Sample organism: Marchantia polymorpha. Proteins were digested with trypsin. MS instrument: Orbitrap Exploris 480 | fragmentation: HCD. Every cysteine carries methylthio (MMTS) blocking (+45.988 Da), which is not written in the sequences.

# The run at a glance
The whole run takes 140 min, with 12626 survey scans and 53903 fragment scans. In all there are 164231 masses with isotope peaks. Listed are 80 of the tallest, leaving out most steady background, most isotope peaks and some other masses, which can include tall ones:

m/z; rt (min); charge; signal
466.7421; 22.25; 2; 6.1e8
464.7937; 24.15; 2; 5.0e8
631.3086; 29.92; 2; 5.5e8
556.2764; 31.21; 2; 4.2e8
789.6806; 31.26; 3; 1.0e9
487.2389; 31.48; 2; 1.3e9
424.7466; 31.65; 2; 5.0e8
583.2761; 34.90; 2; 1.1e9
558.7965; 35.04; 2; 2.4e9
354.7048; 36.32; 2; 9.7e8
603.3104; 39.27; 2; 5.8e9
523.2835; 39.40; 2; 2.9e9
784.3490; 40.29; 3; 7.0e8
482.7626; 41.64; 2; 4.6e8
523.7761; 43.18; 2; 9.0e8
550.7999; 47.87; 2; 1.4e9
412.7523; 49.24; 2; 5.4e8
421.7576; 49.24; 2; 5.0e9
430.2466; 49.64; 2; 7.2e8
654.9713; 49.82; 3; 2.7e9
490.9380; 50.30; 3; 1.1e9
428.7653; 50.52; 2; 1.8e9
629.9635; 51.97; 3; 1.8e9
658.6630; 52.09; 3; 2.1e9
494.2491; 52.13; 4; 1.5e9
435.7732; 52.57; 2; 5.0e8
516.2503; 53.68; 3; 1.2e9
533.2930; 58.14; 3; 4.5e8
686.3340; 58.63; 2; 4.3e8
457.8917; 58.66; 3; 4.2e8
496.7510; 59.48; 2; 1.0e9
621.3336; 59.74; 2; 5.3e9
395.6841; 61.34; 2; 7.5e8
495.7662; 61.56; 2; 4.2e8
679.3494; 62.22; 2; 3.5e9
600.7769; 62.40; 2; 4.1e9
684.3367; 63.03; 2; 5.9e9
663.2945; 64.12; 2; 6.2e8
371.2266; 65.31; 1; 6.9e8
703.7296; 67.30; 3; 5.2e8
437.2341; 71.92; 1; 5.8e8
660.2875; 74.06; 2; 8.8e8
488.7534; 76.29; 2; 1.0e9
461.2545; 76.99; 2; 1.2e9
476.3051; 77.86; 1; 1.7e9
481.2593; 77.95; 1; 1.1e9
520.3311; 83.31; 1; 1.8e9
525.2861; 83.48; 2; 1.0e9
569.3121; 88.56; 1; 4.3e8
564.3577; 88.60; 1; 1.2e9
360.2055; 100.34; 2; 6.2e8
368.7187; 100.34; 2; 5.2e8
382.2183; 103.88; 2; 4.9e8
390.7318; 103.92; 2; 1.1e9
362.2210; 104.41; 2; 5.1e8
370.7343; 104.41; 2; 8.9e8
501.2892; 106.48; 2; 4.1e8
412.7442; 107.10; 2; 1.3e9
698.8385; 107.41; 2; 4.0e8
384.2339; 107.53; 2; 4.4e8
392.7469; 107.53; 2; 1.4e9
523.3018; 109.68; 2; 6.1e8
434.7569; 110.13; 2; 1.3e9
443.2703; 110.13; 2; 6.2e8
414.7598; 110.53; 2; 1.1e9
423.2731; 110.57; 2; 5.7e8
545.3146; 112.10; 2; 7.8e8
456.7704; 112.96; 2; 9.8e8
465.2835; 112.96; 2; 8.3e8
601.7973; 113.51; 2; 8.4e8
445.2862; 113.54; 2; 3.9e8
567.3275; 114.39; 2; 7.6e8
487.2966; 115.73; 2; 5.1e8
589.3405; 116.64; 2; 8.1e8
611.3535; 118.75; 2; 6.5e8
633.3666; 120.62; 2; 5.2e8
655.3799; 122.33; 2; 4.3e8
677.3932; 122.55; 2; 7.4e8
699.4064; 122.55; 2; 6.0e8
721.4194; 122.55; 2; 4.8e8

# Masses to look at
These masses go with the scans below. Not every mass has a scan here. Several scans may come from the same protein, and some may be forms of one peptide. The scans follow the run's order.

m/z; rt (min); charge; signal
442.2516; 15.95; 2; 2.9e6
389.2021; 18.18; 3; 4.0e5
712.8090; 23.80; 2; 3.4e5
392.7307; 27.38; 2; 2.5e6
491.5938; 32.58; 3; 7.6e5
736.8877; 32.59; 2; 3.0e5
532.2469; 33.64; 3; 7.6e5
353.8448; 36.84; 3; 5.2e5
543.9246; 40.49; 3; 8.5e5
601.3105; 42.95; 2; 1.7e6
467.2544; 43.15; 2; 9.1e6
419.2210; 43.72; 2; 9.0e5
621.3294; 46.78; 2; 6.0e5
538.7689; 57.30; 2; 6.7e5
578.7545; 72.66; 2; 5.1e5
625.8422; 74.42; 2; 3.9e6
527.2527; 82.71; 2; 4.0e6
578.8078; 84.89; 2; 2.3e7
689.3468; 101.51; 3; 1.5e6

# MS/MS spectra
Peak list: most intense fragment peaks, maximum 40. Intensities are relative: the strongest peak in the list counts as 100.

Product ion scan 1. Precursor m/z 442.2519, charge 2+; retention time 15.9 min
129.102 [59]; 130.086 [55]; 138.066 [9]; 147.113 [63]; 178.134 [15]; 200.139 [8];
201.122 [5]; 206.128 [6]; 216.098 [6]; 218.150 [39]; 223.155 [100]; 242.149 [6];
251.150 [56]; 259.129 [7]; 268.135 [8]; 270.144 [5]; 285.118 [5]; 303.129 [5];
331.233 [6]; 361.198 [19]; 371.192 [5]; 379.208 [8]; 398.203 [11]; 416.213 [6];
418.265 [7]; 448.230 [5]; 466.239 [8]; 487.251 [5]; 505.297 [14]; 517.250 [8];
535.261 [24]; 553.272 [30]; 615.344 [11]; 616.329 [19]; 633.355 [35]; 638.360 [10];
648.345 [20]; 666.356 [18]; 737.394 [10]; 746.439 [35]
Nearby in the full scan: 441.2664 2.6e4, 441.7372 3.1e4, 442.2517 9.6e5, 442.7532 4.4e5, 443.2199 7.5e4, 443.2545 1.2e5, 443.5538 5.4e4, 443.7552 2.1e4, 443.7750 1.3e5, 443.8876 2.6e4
Peak labels:
* 147.113 = y_1
* 218.150 = y_2
* 331.233 = y_3
* 418.265 = y_4
* 505.297 = y_5
* 633.355 = y_6
* 746.439 = y_7
* 251.150 = b_2
* 379.208 = b_3
* 466.239 = b_4
* 553.272 = b_5
* 666.356 = b_6
* 737.394 = b_7
* 129.102 = y_1-H2O
* 130.086 = y_1-NH3
* 200.139 = y_2-H2O
* 201.122 = y_2-NH3
* 615.344 = y_6-H2O
* 616.329 = y_6-NH3
* 361.198 = b_3-H2O
* 448.230 = b_4-H2O
* 535.261 = b_5-H2O
* 268.135 = b_5-H2O 2+
* 648.345 = b_6-H2O
* 223.155 = a_2
* 638.360 = a_6
* 216.098 = internal QS
* 242.149 = internal IQ
* 285.118 = internal QSS-H2O
* 303.129 = internal QSS
* 416.213 = internal IQSS
Proposed sequence: HIQSSLAK
Chance of being right: 99%
Close rivals: none in contention
From: Protein kinase domain-containing protein (AXG93_763s1420, A0A176WPR4)

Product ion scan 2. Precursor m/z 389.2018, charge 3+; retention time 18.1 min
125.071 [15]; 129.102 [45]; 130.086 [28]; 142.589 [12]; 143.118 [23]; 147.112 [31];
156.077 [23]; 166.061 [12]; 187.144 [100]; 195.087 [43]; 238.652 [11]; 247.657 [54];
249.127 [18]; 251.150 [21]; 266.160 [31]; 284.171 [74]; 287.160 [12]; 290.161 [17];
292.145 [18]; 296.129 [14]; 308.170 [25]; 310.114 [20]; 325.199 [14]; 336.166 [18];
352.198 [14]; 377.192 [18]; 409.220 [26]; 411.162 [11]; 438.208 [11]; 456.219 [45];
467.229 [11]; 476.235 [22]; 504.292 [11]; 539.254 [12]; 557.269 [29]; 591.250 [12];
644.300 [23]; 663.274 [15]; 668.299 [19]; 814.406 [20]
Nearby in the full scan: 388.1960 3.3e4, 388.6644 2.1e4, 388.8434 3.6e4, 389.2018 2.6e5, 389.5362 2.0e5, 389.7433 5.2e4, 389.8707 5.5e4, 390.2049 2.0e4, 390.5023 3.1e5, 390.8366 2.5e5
Peak labels:
* 147.112 = y_1
* 284.171 = y_2
* 142.589 = y_2 2+
* 456.219 = y_4
* 557.269 = y_5
* 644.300 = y_6
* 814.406 = y_8
* 476.235 = y_9 2+
* 352.198 = b_3
* 409.220 = b_4
* 129.102 = y_1-H2O
* 130.086 = y_1-NH3
* 266.160 = y_2-H2O
* 438.208 = y_4-H2O
* 539.254 = y_5-H2O
* 467.229 = y_9-H2O 2+
* 504.292 = b_5-H2O
* 187.144 = a_2
* 195.087 = internal HG
* 251.150 = internal LH
* 308.170 = internal LHG
* 310.114 = internal GDH
* 411.162 = internal TGDH
Proposed sequence: TLHGLSTGDHK
Chance of being right: 99%
Close rivals: none in contention
From: Plasma membrane ATPase (Mp_3g07690, A0AAF6AYG3)

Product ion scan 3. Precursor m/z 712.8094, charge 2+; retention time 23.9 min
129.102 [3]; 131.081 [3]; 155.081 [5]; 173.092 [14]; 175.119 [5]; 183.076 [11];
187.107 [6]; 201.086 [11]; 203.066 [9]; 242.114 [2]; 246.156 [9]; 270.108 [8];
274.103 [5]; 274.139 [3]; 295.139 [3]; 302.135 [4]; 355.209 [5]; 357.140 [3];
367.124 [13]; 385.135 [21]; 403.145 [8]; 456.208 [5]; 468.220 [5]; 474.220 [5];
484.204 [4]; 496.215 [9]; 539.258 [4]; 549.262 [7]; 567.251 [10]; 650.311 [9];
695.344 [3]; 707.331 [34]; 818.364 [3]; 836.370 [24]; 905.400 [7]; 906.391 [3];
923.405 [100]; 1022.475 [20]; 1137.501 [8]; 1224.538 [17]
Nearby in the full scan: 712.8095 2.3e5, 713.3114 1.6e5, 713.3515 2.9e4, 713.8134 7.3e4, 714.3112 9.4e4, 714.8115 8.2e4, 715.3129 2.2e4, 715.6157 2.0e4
Peak labels:
* 175.119 = y_1
* 246.156 = y_2
* 549.262 = y_5
* 650.311 = y_6
* 707.331 = y_7
* 836.370 = y_8
* 923.405 = y_9
* 1022.475 = y_10
* 1137.501 = y_11
* 1224.538 = y_12
* 201.086 = b_2
* 403.145 = b_4
* 818.364 = y_8-H2O
* 905.400 = y_9-H2O
* 183.076 = b_2-H2O
* 270.108 = b_3-H2O
* 385.135 = b_4-H2O
* 484.204 = b_5-H2O
* 173.092 = a_2
* 187.107 = internal VS
* 203.066 = internal SD
* 274.103 = internal ASD
* 302.135 = internal SDV
Proposed sequence: EASDVSEGTSSEAR
Chance of being right: 99%
Close rivals: none in contention
From: Aminotransferase class V domain-containing protein (AXG93_2396s1050, A0A176VD07)

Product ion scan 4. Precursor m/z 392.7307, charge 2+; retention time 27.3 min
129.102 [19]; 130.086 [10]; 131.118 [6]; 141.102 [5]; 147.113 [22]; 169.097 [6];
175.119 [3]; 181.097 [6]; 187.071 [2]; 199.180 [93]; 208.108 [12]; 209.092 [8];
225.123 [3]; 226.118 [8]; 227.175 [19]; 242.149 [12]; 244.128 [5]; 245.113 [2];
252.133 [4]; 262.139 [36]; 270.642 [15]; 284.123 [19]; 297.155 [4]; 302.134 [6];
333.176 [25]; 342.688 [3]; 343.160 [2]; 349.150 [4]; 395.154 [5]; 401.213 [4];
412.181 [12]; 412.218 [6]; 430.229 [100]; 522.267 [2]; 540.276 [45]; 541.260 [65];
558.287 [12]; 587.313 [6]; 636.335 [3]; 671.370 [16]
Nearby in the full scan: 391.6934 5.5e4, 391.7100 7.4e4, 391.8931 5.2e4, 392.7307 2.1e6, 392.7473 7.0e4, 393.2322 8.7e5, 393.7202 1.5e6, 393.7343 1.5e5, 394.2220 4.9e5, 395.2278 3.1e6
Peak labels:
* 147.113 = y_1
* 262.139 = y_2
* 333.176 = y_3
* 430.229 = y_4
* 558.287 = y_5
* 671.370 = y_6
* 227.175 = b_2
* 129.102 = y_1-H2O
* 130.086 = y_1-NH3
* 244.128 = y_2-H2O
* 245.113 = y_2-NH3
* 412.218 = y_4-H2O
* 540.276 = y_5-H2O
* 541.260 = y_5-NH3
* 270.642 = y_5-H2O 2+
* 199.180 = a_2
* 141.102 = internal PA-CO
* 169.097 = internal PA
* 187.071 = internal AD
* 226.118 = internal QP
* 242.149 = internal LQ
* 284.123 = internal PAD
* 297.155 = internal QPA
* 412.181 = internal QPAD
Proposed sequence: LLQPADK
Chance of being right: 99%
Close rivals: none in contention
From: Protein transport protein Sec24-like CEF (Mp_7g13350, A0AAF6BZ51)

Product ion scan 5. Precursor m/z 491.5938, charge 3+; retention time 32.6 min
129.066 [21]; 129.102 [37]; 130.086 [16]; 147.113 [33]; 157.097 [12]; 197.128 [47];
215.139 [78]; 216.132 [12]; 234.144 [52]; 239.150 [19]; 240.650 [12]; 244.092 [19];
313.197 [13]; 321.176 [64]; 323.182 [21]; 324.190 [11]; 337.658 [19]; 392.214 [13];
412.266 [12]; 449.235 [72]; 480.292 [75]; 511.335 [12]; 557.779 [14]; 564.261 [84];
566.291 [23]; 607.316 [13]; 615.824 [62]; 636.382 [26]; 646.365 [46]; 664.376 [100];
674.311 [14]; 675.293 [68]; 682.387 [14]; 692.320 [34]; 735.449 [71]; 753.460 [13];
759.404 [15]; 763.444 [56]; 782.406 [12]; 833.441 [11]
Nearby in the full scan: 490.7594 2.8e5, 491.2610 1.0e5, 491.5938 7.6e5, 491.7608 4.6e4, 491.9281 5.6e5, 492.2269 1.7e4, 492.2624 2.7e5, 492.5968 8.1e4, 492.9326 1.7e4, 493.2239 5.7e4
Peak labels:
* 147.113 = y_1
* 234.144 = y_2
* 321.176 = y_3
* 392.214 = y_4
* 449.235 = y_5
* 564.261 = y_6
* 692.320 = y_7
* 566.291 = y_11 2+
* 615.824 = y_12 2+
* 682.387 = b_6
* 129.102 = y_1-H2O
* 130.086 = y_1-NH3
* 216.132 = y_2-H2O
* 674.311 = y_7-H2O
* 675.293 = y_7-NH3
* 337.658 = y_7-H2O 2+
* 557.779 = y_11-NH3 2+
* 607.316 = y_12-NH3 2+
* 324.190 = b_3-H2O
* 480.292 = b_4-H2O
* 240.650 = b_4-H2O 2+
* 664.376 = b_6-H2O
* 763.444 = b_7-H2O
* 215.139 = a_2
* 129.066 = internal GA
* 244.092 = internal QD
Proposed sequence: EIVRPSVQDGASSK
Chance of being right: 99%
Close rivals: none in contention
From: Aminotransferase class V domain-containing protein (AXG93_2396s1050, A0A176VD07)

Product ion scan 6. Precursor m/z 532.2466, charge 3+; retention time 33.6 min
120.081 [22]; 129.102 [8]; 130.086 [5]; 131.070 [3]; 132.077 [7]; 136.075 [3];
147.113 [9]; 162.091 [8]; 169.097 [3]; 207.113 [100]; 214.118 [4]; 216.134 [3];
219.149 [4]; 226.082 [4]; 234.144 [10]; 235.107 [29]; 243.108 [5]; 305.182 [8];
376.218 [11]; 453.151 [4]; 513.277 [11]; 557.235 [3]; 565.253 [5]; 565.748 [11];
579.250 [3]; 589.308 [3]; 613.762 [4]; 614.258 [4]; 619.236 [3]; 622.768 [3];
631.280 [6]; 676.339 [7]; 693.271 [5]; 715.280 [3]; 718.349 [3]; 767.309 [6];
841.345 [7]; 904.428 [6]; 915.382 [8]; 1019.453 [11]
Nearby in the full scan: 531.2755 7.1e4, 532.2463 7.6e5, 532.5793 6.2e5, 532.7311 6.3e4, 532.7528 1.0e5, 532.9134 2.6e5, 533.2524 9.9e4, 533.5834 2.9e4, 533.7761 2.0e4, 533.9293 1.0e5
Peak labels:
* 147.113 = y_1
* 234.144 = y_2
* 305.182 = y_3
* 376.218 = y_4
* 513.277 = y_5
* 676.339 = y_6
* 904.428 = y_8
* 1019.453 = y_9
* 631.280 = y_11 2+
* 235.107 = b_2
* 129.102 = y_1-H2O
* 130.086 = y_1-NH3
* 216.134 = y_2-H2O
* 565.253 = y_10-H2O 2+
* 565.748 = y_10-NH3 2+
* 622.768 = y_11-NH3 2+
* 207.113 = a_2
* 214.118 = internal VN
* 243.108 = internal NQ
* 120.081 = immonium F
* 136.075 = immonium Y
Proposed sequence: SFVNQDNNYHAASK
Chance of being right: 99%
Close rivals: none in contention
From: Aminotransferase class V domain-containing protein (AXG93_2396s1050, A0A176VD07)

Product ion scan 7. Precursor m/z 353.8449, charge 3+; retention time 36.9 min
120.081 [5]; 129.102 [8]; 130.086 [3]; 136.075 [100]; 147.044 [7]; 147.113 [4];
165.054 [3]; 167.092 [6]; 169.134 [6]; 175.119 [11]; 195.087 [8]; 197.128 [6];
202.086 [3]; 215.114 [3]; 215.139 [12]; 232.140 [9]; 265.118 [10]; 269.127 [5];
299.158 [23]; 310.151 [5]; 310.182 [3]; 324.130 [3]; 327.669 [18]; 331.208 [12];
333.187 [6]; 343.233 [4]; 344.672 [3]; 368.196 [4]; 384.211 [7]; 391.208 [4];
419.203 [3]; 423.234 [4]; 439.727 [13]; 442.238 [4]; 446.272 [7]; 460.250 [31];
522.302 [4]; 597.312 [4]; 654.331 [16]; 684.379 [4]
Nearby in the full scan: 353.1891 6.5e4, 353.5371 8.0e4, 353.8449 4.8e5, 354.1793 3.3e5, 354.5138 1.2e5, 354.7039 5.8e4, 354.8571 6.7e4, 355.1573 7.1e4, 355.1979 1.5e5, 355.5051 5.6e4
Peak labels:
* 175.119 = y_1
* 232.140 = y_2
* 331.208 = y_3
* 460.250 = y_4
* 597.312 = y_5
* 299.158 = y_5 2+
* 654.331 = y_6
* 327.669 = y_6 2+
* 384.211 = y_7 2+
* 215.114 = y_2-NH3
* 442.238 = y_4-H2O
* 439.727 = y_8-H2O 2+
* 265.118 = a_2
* 167.092 = internal GH-CO
* 195.087 = internal GH
* 324.130 = internal GHE
* 136.075 = immonium Y
Proposed sequence: YELGHEVGR
Chance of being right: 99%
Close rivals: none in contention
From: Protein kinase domain-containing protein (AXG93_763s1420, A0A176WPR4)

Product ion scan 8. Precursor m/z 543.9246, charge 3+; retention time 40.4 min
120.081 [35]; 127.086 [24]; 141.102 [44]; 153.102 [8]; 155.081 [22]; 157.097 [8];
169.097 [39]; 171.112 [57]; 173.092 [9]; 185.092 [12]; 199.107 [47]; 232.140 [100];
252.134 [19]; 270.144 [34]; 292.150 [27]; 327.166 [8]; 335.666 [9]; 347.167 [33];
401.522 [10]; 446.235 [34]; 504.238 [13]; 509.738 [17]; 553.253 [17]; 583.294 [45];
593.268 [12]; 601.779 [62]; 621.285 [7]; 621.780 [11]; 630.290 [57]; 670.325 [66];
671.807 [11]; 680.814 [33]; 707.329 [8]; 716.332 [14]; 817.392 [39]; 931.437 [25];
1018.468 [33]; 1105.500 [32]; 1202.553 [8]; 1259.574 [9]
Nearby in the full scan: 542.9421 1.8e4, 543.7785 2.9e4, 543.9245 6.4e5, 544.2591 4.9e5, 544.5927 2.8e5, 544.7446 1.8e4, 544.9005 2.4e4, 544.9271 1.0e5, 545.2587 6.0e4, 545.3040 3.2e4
Peak labels:
* 232.140 = y_2
* 347.167 = y_3
* 446.235 = y_4
* 583.294 = y_5
* 292.150 = y_5 2+
* 670.325 = y_6
* 335.666 = y_6 2+
* 817.392 = y_7
* 931.437 = y_8
* 1018.468 = y_9
* 509.738 = y_9 2+
* 1105.500 = y_10
* 553.253 = y_10 2+
* 1202.553 = y_11
* 601.779 = y_11 2+
* 1259.574 = y_12
* 630.290 = y_12 2+
* 680.814 = y_13 2+
* 716.332 = y_14 2+
* 199.107 = b_2
* 270.144 = b_3
* 593.268 = y_11-NH3 2+
* 621.285 = y_12-H2O 2+
* 621.780 = y_12-NH3 2+
* 671.807 = y_13-H2O 2+
* 707.329 = y_14-H2O 2+
* 252.134 = b_3-H2O
* 171.112 = a_2
* 127.086 = internal GP-CO
* 141.102 = internal PA-CO
* 155.081 = internal GP
* 157.097 = internal PS-CO
* 169.097 = internal PA
* 173.092 = internal AT
* 185.092 = internal PS
* 327.166 = internal PATG
* 120.081 = immonium F
Proposed sequence: TPATGPSSNFSHVDGR
Chance of being right: 99%
Close rivals: none in contention
From: Aminotransferase class V domain-containing protein (AXG93_2396s1050, A0A176VD07)

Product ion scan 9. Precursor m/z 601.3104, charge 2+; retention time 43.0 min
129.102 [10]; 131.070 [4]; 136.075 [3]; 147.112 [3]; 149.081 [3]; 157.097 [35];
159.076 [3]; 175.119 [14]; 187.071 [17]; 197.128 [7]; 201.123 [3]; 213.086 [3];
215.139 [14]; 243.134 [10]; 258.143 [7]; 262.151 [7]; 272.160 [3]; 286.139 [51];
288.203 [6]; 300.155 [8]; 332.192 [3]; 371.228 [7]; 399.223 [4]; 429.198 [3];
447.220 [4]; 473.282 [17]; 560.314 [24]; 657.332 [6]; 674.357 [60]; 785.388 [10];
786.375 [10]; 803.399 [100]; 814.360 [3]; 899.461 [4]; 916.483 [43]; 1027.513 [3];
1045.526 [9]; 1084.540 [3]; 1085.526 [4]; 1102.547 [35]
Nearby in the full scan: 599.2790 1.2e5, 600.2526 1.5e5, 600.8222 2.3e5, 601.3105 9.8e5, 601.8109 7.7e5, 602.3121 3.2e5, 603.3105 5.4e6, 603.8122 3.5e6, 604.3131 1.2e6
Peak labels:
* 175.119 = y_1
* 288.203 = y_2
* 473.282 = y_4
* 560.314 = y_5
* 674.357 = y_6
* 803.399 = y_7
* 916.483 = y_8
* 1045.526 = y_9
* 1102.547 = y_10
* 157.097 = b_2
* 286.139 = b_3
* 399.223 = b_4
* 1027.513 = b_10
* 657.332 = y_6-NH3
* 785.388 = y_7-H2O
* 899.461 = y_8-NH3
* 1084.540 = y_10-H2O
* 1085.526 = y_10-NH3
* 129.102 = a_2
* 258.143 = a_3
* 371.228 = a_4
* 159.076 = internal GE-CO
* 187.071 = internal GE
* 215.139 = internal EI-CO
* 243.134 = internal EI
* 300.155 = internal GEI
* 429.198 = internal GEIE
Proposed sequence: VGEIENSGQLR
Chance of being right: 99%
Close rivals: none in contention
From: Aminotransferase class V domain-containing protein (AXG93_2396s1050, A0A176VD07)

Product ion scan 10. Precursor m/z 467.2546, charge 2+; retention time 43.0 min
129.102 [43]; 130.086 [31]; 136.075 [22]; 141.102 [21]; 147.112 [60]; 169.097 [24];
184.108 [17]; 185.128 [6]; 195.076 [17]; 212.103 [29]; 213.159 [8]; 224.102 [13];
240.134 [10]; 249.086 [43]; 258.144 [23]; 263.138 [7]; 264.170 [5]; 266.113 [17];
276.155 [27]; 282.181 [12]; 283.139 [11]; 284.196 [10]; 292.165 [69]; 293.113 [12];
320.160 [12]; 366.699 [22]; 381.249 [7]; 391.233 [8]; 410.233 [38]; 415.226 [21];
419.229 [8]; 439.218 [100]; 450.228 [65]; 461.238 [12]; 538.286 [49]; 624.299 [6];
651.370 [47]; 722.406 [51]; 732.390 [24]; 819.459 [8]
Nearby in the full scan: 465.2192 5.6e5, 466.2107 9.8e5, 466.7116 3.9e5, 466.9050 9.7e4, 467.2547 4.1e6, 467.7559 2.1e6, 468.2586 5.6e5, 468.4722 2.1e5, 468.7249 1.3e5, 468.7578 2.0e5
Peak labels:
* 147.112 = y_1
* 276.155 = y_2
* 439.218 = y_3
* 538.286 = y_4
* 651.370 = y_5
* 722.406 = y_6
* 819.459 = y_7
* 410.233 = y_7 2+
* 212.103 = b_2
* 283.139 = b_3
* 129.102 = y_1-H2O
* 130.086 = y_1-NH3
* 258.144 = y_2-H2O
* 195.076 = b_2-NH3
* 266.113 = b_3-NH3
* 184.108 = a_2
* 141.102 = internal PA-CO
* 169.097 = internal PA
* 185.128 = internal AL
* 213.159 = internal LV
* 263.138 = internal VY
* 282.181 = internal PAL
* 284.196 = internal ALV
* 293.113 = internal YE
* 381.249 = internal PALV
* 136.075 = immonium Y
Proposed sequence: NPALVYEK
Chance of being right: 99%
Close rivals: none in contention
From: S1 motif domain-containing protein (AXG93_2909s1020, A0A176WBY4)

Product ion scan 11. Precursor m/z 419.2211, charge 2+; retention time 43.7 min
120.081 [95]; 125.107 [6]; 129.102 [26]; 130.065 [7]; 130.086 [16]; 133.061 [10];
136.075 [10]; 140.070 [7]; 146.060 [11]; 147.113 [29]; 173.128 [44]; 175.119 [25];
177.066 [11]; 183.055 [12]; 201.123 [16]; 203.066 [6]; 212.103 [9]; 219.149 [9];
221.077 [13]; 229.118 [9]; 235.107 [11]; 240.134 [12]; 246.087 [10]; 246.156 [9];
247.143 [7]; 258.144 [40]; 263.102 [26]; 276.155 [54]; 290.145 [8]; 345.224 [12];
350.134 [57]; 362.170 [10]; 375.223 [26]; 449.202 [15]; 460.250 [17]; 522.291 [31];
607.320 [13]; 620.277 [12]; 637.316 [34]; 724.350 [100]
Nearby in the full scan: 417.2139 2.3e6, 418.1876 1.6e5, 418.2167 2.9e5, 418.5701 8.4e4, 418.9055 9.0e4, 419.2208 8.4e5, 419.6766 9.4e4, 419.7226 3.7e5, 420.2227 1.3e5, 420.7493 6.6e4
Peak labels:
* 147.113 = y_1
* 276.155 = y_2
* 375.223 = y_3
* 522.291 = y_4
* 637.316 = y_5
* 724.350 = y_6
* 201.123 = b_2
* 129.102 = y_1-H2O
* 130.086 = y_1-NH3
* 258.144 = y_2-H2O
* 173.128 = a_2
* 203.066 = internal SD
* 219.149 = internal FV-CO
* 229.118 = internal VE
* 235.107 = internal DF-CO
* 247.143 = internal FV
* 263.102 = internal DF
* 350.134 = internal SDF
* 362.170 = internal DFV
* 449.202 = internal SDFV
* 120.081 = immonium F
Proposed sequence: LSDFVEK
Chance of being right: 99%
Close rivals: none in contention
From: CBM20 domain-containing protein (AXG93_4295s1460, A0A176WC31)

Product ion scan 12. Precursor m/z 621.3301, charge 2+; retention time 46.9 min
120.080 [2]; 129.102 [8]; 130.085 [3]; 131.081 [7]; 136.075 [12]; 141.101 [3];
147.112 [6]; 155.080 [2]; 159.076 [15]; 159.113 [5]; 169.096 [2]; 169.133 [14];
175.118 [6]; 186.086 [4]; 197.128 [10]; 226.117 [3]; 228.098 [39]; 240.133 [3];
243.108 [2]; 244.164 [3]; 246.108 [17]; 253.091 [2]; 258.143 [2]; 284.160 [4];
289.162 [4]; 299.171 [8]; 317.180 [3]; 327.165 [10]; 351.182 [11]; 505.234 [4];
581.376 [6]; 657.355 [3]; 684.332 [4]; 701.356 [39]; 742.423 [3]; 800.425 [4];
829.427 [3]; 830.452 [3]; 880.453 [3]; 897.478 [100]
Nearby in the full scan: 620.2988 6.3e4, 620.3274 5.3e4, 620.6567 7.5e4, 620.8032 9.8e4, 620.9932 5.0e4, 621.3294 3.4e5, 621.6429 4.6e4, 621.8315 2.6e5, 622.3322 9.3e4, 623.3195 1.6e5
Peak labels:
* 175.118 = y_1
* 289.162 = y_2
* 505.234 = y_4
* 701.356 = y_6
* 351.182 = y_6 2+
* 800.425 = y_7
* 897.478 = y_8
* 159.076 = b_2
* 246.108 = b_3
* 684.332 = y_6-NH3
* 880.453 = y_8-NH3
* 228.098 = b_3-H2O
* 327.165 = b_4-H2O
* 131.081 = a_2
* 169.133 = internal VP-CO
* 197.128 = internal VP
* 240.133 = internal ASV-H2O
* 258.143 = internal ASV
* 284.160 = internal SVP
Proposed sequence: SASVPVPVSENR
Chance of being right: 90%
Close rivals: none in contention
From: CBM20 domain-containing protein (AXG93_4295s1460, A0A176WC31)

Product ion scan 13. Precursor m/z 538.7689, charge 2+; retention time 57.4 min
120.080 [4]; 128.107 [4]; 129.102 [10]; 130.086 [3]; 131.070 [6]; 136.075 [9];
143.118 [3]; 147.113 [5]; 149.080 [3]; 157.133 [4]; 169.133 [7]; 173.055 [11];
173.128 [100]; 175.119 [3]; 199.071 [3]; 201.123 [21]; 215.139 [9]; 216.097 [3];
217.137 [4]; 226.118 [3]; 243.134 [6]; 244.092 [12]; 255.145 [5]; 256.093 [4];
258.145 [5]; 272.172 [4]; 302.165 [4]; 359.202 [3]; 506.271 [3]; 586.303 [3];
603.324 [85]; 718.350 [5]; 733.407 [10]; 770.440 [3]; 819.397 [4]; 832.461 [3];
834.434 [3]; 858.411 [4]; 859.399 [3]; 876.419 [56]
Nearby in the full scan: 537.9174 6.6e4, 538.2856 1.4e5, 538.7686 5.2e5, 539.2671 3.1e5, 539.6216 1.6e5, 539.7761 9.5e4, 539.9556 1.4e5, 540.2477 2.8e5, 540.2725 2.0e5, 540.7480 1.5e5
Peak labels:
* 175.119 = y_1
* 272.172 = y_2
* 359.202 = y_3
* 506.271 = y_4
* 603.324 = y_5
* 302.165 = y_5 2+
* 819.397 = y_7
* 876.419 = y_8
* 201.123 = b_2
* 258.145 = b_3
* 255.145 = y_2-NH3
* 586.303 = y_5-NH3
* 858.411 = y_8-H2O
* 859.399 = y_8-NH3
* 173.128 = a_2
* 120.080 = immonium F
Proposed sequence: TVGTDPFSPR
Chance of being right: 99%
Close rivals: none in contention
From: CBM20 domain-containing protein (AXG93_4295s1460, A0A176WC31)

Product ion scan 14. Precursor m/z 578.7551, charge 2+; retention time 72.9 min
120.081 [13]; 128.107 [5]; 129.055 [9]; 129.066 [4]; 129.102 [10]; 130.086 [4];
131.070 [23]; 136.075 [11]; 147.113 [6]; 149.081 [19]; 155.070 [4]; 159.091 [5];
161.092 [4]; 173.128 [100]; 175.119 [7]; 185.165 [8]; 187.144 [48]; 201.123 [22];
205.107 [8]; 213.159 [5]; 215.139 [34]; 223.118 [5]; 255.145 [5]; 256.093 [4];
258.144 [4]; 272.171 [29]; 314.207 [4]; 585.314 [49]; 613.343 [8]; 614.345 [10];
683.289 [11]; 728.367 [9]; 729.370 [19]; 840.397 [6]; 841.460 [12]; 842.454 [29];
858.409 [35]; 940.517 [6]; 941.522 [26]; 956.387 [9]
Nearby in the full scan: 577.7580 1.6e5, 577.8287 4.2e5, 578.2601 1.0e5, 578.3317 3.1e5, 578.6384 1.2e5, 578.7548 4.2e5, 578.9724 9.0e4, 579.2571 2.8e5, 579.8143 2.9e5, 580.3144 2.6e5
Compared with scan 13, the neutral mass is about 79.97 Da heavier. Shared peaks include scan 13's b_2, b_3, y_1 and y_2. Moved by the same mass: that scan's y_5 to 683.289, y_8 to 956.387.
Peak labels:
* 175.119 = y_1
* 272.171 = y_2
* 683.289 = y_5
* 956.387 = y_8
* 201.123 = b_2
* 258.144 = b_3
* 255.145 = y_2-NH3
* 585.314 = y_5-H3PO4
* 858.409 = y_8-H3PO4
* 173.128 = a_2
* 120.081 = immonium F
Proposed sequence: TVGTDPFS[Phospho]PR
Chance of being right: 90%
Close rivals: none in contention
From: CBM20 domain-containing protein (AXG93_4295s1460, A0A176WC31)

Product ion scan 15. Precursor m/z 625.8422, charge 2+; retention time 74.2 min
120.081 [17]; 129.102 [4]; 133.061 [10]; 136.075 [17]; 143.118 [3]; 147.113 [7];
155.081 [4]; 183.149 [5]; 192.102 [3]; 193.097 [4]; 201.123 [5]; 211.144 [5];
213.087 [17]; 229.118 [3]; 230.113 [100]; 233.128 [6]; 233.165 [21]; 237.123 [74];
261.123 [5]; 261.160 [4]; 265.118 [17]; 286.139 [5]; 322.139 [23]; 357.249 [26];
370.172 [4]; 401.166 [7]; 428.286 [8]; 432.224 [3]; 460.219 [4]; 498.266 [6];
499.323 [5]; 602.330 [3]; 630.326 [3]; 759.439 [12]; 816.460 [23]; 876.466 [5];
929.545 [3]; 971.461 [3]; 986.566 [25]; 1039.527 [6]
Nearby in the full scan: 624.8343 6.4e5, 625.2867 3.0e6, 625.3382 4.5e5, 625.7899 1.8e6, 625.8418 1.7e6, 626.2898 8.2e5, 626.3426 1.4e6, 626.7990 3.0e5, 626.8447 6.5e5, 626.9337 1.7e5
Peak labels:
* 147.113 = y_1
* 357.249 = y_3
* 428.286 = y_4
* 499.323 = y_5
* 759.439 = y_7
* 816.460 = y_8
* 929.545 = y_9
* 986.566 = y_10
* 265.118 = b_2
* 322.139 = b_3
* 129.102 = y_1-H2O
* 237.123 = a_2
* 155.081 = internal GP
* 183.149 = internal PI-CO
* 211.144 = internal PI
* 233.128 = internal PY-CO
* 261.123 = internal PY
* 136.075 = immonium Y
Proposed sequence: TYGLGPYAAPIK
Chance of being right: 99%
Close rivals: none in contention
From: AAA+ ATPase domain-containing protein (AXG93_4324s1190, A0A176W1N3)

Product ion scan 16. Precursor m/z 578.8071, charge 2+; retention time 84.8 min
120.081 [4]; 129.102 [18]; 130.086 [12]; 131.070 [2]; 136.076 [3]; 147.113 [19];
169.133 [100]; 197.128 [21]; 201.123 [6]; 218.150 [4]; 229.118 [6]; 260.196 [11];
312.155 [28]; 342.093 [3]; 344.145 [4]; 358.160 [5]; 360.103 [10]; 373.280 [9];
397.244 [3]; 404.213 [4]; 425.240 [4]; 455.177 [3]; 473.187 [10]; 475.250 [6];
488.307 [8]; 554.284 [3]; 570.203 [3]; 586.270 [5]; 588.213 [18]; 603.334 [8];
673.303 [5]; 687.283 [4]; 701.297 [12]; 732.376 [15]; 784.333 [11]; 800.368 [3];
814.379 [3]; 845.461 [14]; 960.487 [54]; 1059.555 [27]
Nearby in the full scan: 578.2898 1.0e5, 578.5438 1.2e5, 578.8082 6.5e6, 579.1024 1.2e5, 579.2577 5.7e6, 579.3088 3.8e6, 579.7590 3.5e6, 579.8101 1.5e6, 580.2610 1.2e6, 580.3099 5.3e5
Peak labels:
* 147.113 = y_1
* 260.196 = y_2
* 373.280 = y_3
* 488.307 = y_4
* 603.334 = y_5
* 732.376 = y_6
* 845.461 = y_7
* 960.487 = y_8
* 1059.555 = y_9
* 197.128 = b_2
* 312.155 = b_3
* 425.240 = b_4
* 554.284 = b_5
* 784.333 = b_7
* 129.102 = y_1-H2O
* 130.086 = y_1-NH3
* 169.133 = a_2
* 397.244 = a_4
* 201.123 = internal DI-CO
* 229.118 = internal DI
* 342.093 = internal EDD-H2O
* 344.145 = internal DDL
* 358.160 = internal DIE
* 360.103 = internal EDD
* 473.187 = internal DIED
Proposed sequence: PVDIEDDLLK
Chance of being right: 99%
Close rivals: none in contention
From: AAA+ ATPase domain-containing protein (AXG93_4324s1190, A0A176W1N3)

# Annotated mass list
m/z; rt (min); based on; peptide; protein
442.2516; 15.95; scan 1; HIQSSLAK; Protein kinase domain-containing protein (A0A176WPR4)
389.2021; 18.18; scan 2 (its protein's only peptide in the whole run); TLHGLSTGDHK; Plasma membrane ATPase (A0AAF6AYG3) (rests on one peptide)
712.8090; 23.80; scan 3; EASDVSEGTSSEAR; Aminotransferase class V domain-containing protein (A0A176VD07)
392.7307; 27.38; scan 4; LLQPADK; Protein transport protein Sec24-like CEF (A0AAF6BZ51)
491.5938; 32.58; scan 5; EIVRPSVQDGASSK; Aminotransferase class V domain-containing protein (A0A176VD07)
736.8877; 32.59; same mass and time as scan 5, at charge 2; EIVRPSVQDGASSK; Aminotransferase class V domain-containing protein (A0A176VD07)
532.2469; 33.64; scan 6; SFVNQDNNYHAASK; Aminotransferase class V domain-containing protein (A0A176VD07)
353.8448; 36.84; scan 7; YELGHEVGR; Protein kinase domain-containing protein (A0A176WPR4)
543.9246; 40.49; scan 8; TPATGPSSNFSHVDGR; Aminotransferase class V domain-containing protein (A0A176VD07)
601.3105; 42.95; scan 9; VGEIENSGQLR; Aminotransferase class V domain-containing protein (A0A176VD07)
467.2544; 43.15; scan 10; NPALVYEK; S1 motif domain-containing protein (A0A176WBY4)
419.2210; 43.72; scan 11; LSDFVEK; CBM20 domain-containing protein (A0A176WC31)
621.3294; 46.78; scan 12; SASVPVPVSENR; CBM20 domain-containing protein (A0A176WC31)
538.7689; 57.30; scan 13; TVGTDPFSPR; CBM20 domain-containing protein (A0A176WC31)
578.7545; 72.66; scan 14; TVGTDPFS[Phospho]PR; CBM20 domain-containing protein (A0A176WC31)
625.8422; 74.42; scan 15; TYGLGPYAAPIK; AAA+ ATPase domain-containing protein (A0A176W1N3)
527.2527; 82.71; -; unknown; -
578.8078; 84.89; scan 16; PVDIEDDLLK; AAA+ ATPase domain-containing protein (A0A176W1N3)
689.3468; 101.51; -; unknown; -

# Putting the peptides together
- Scans 1 and 7: 2 peptides of Protein kinase domain-containing protein (AXG93_763s1420, A0A176WPR4). These scans cover residues 81-88 and 124-132 of its 634 residues.
- Scans 3, 5, 6, 8 and 9: 5 peptides of Aminotransferase class V domain-containing protein (AXG93_2396s1050, A0A176VD07). These scans cover residues 414-427, 436-446, 872-885, 928-941 and 1003-1018 of its 1565 residues.
- Scans 11, 12, 13 and 14: 3 peptides of CBM20 domain-containing protein (AXG93_4295s1460, A0A176WC31). These scans cover residues 233-244, 289-298 and 647-653 of its 870 residues.
- Scans 15 and 16: 2 peptides of AAA+ ATPase domain-containing protein (AXG93_4324s1190, A0A176W1N3). These scans cover residues 2-11 and 28-39 of its 426 residues.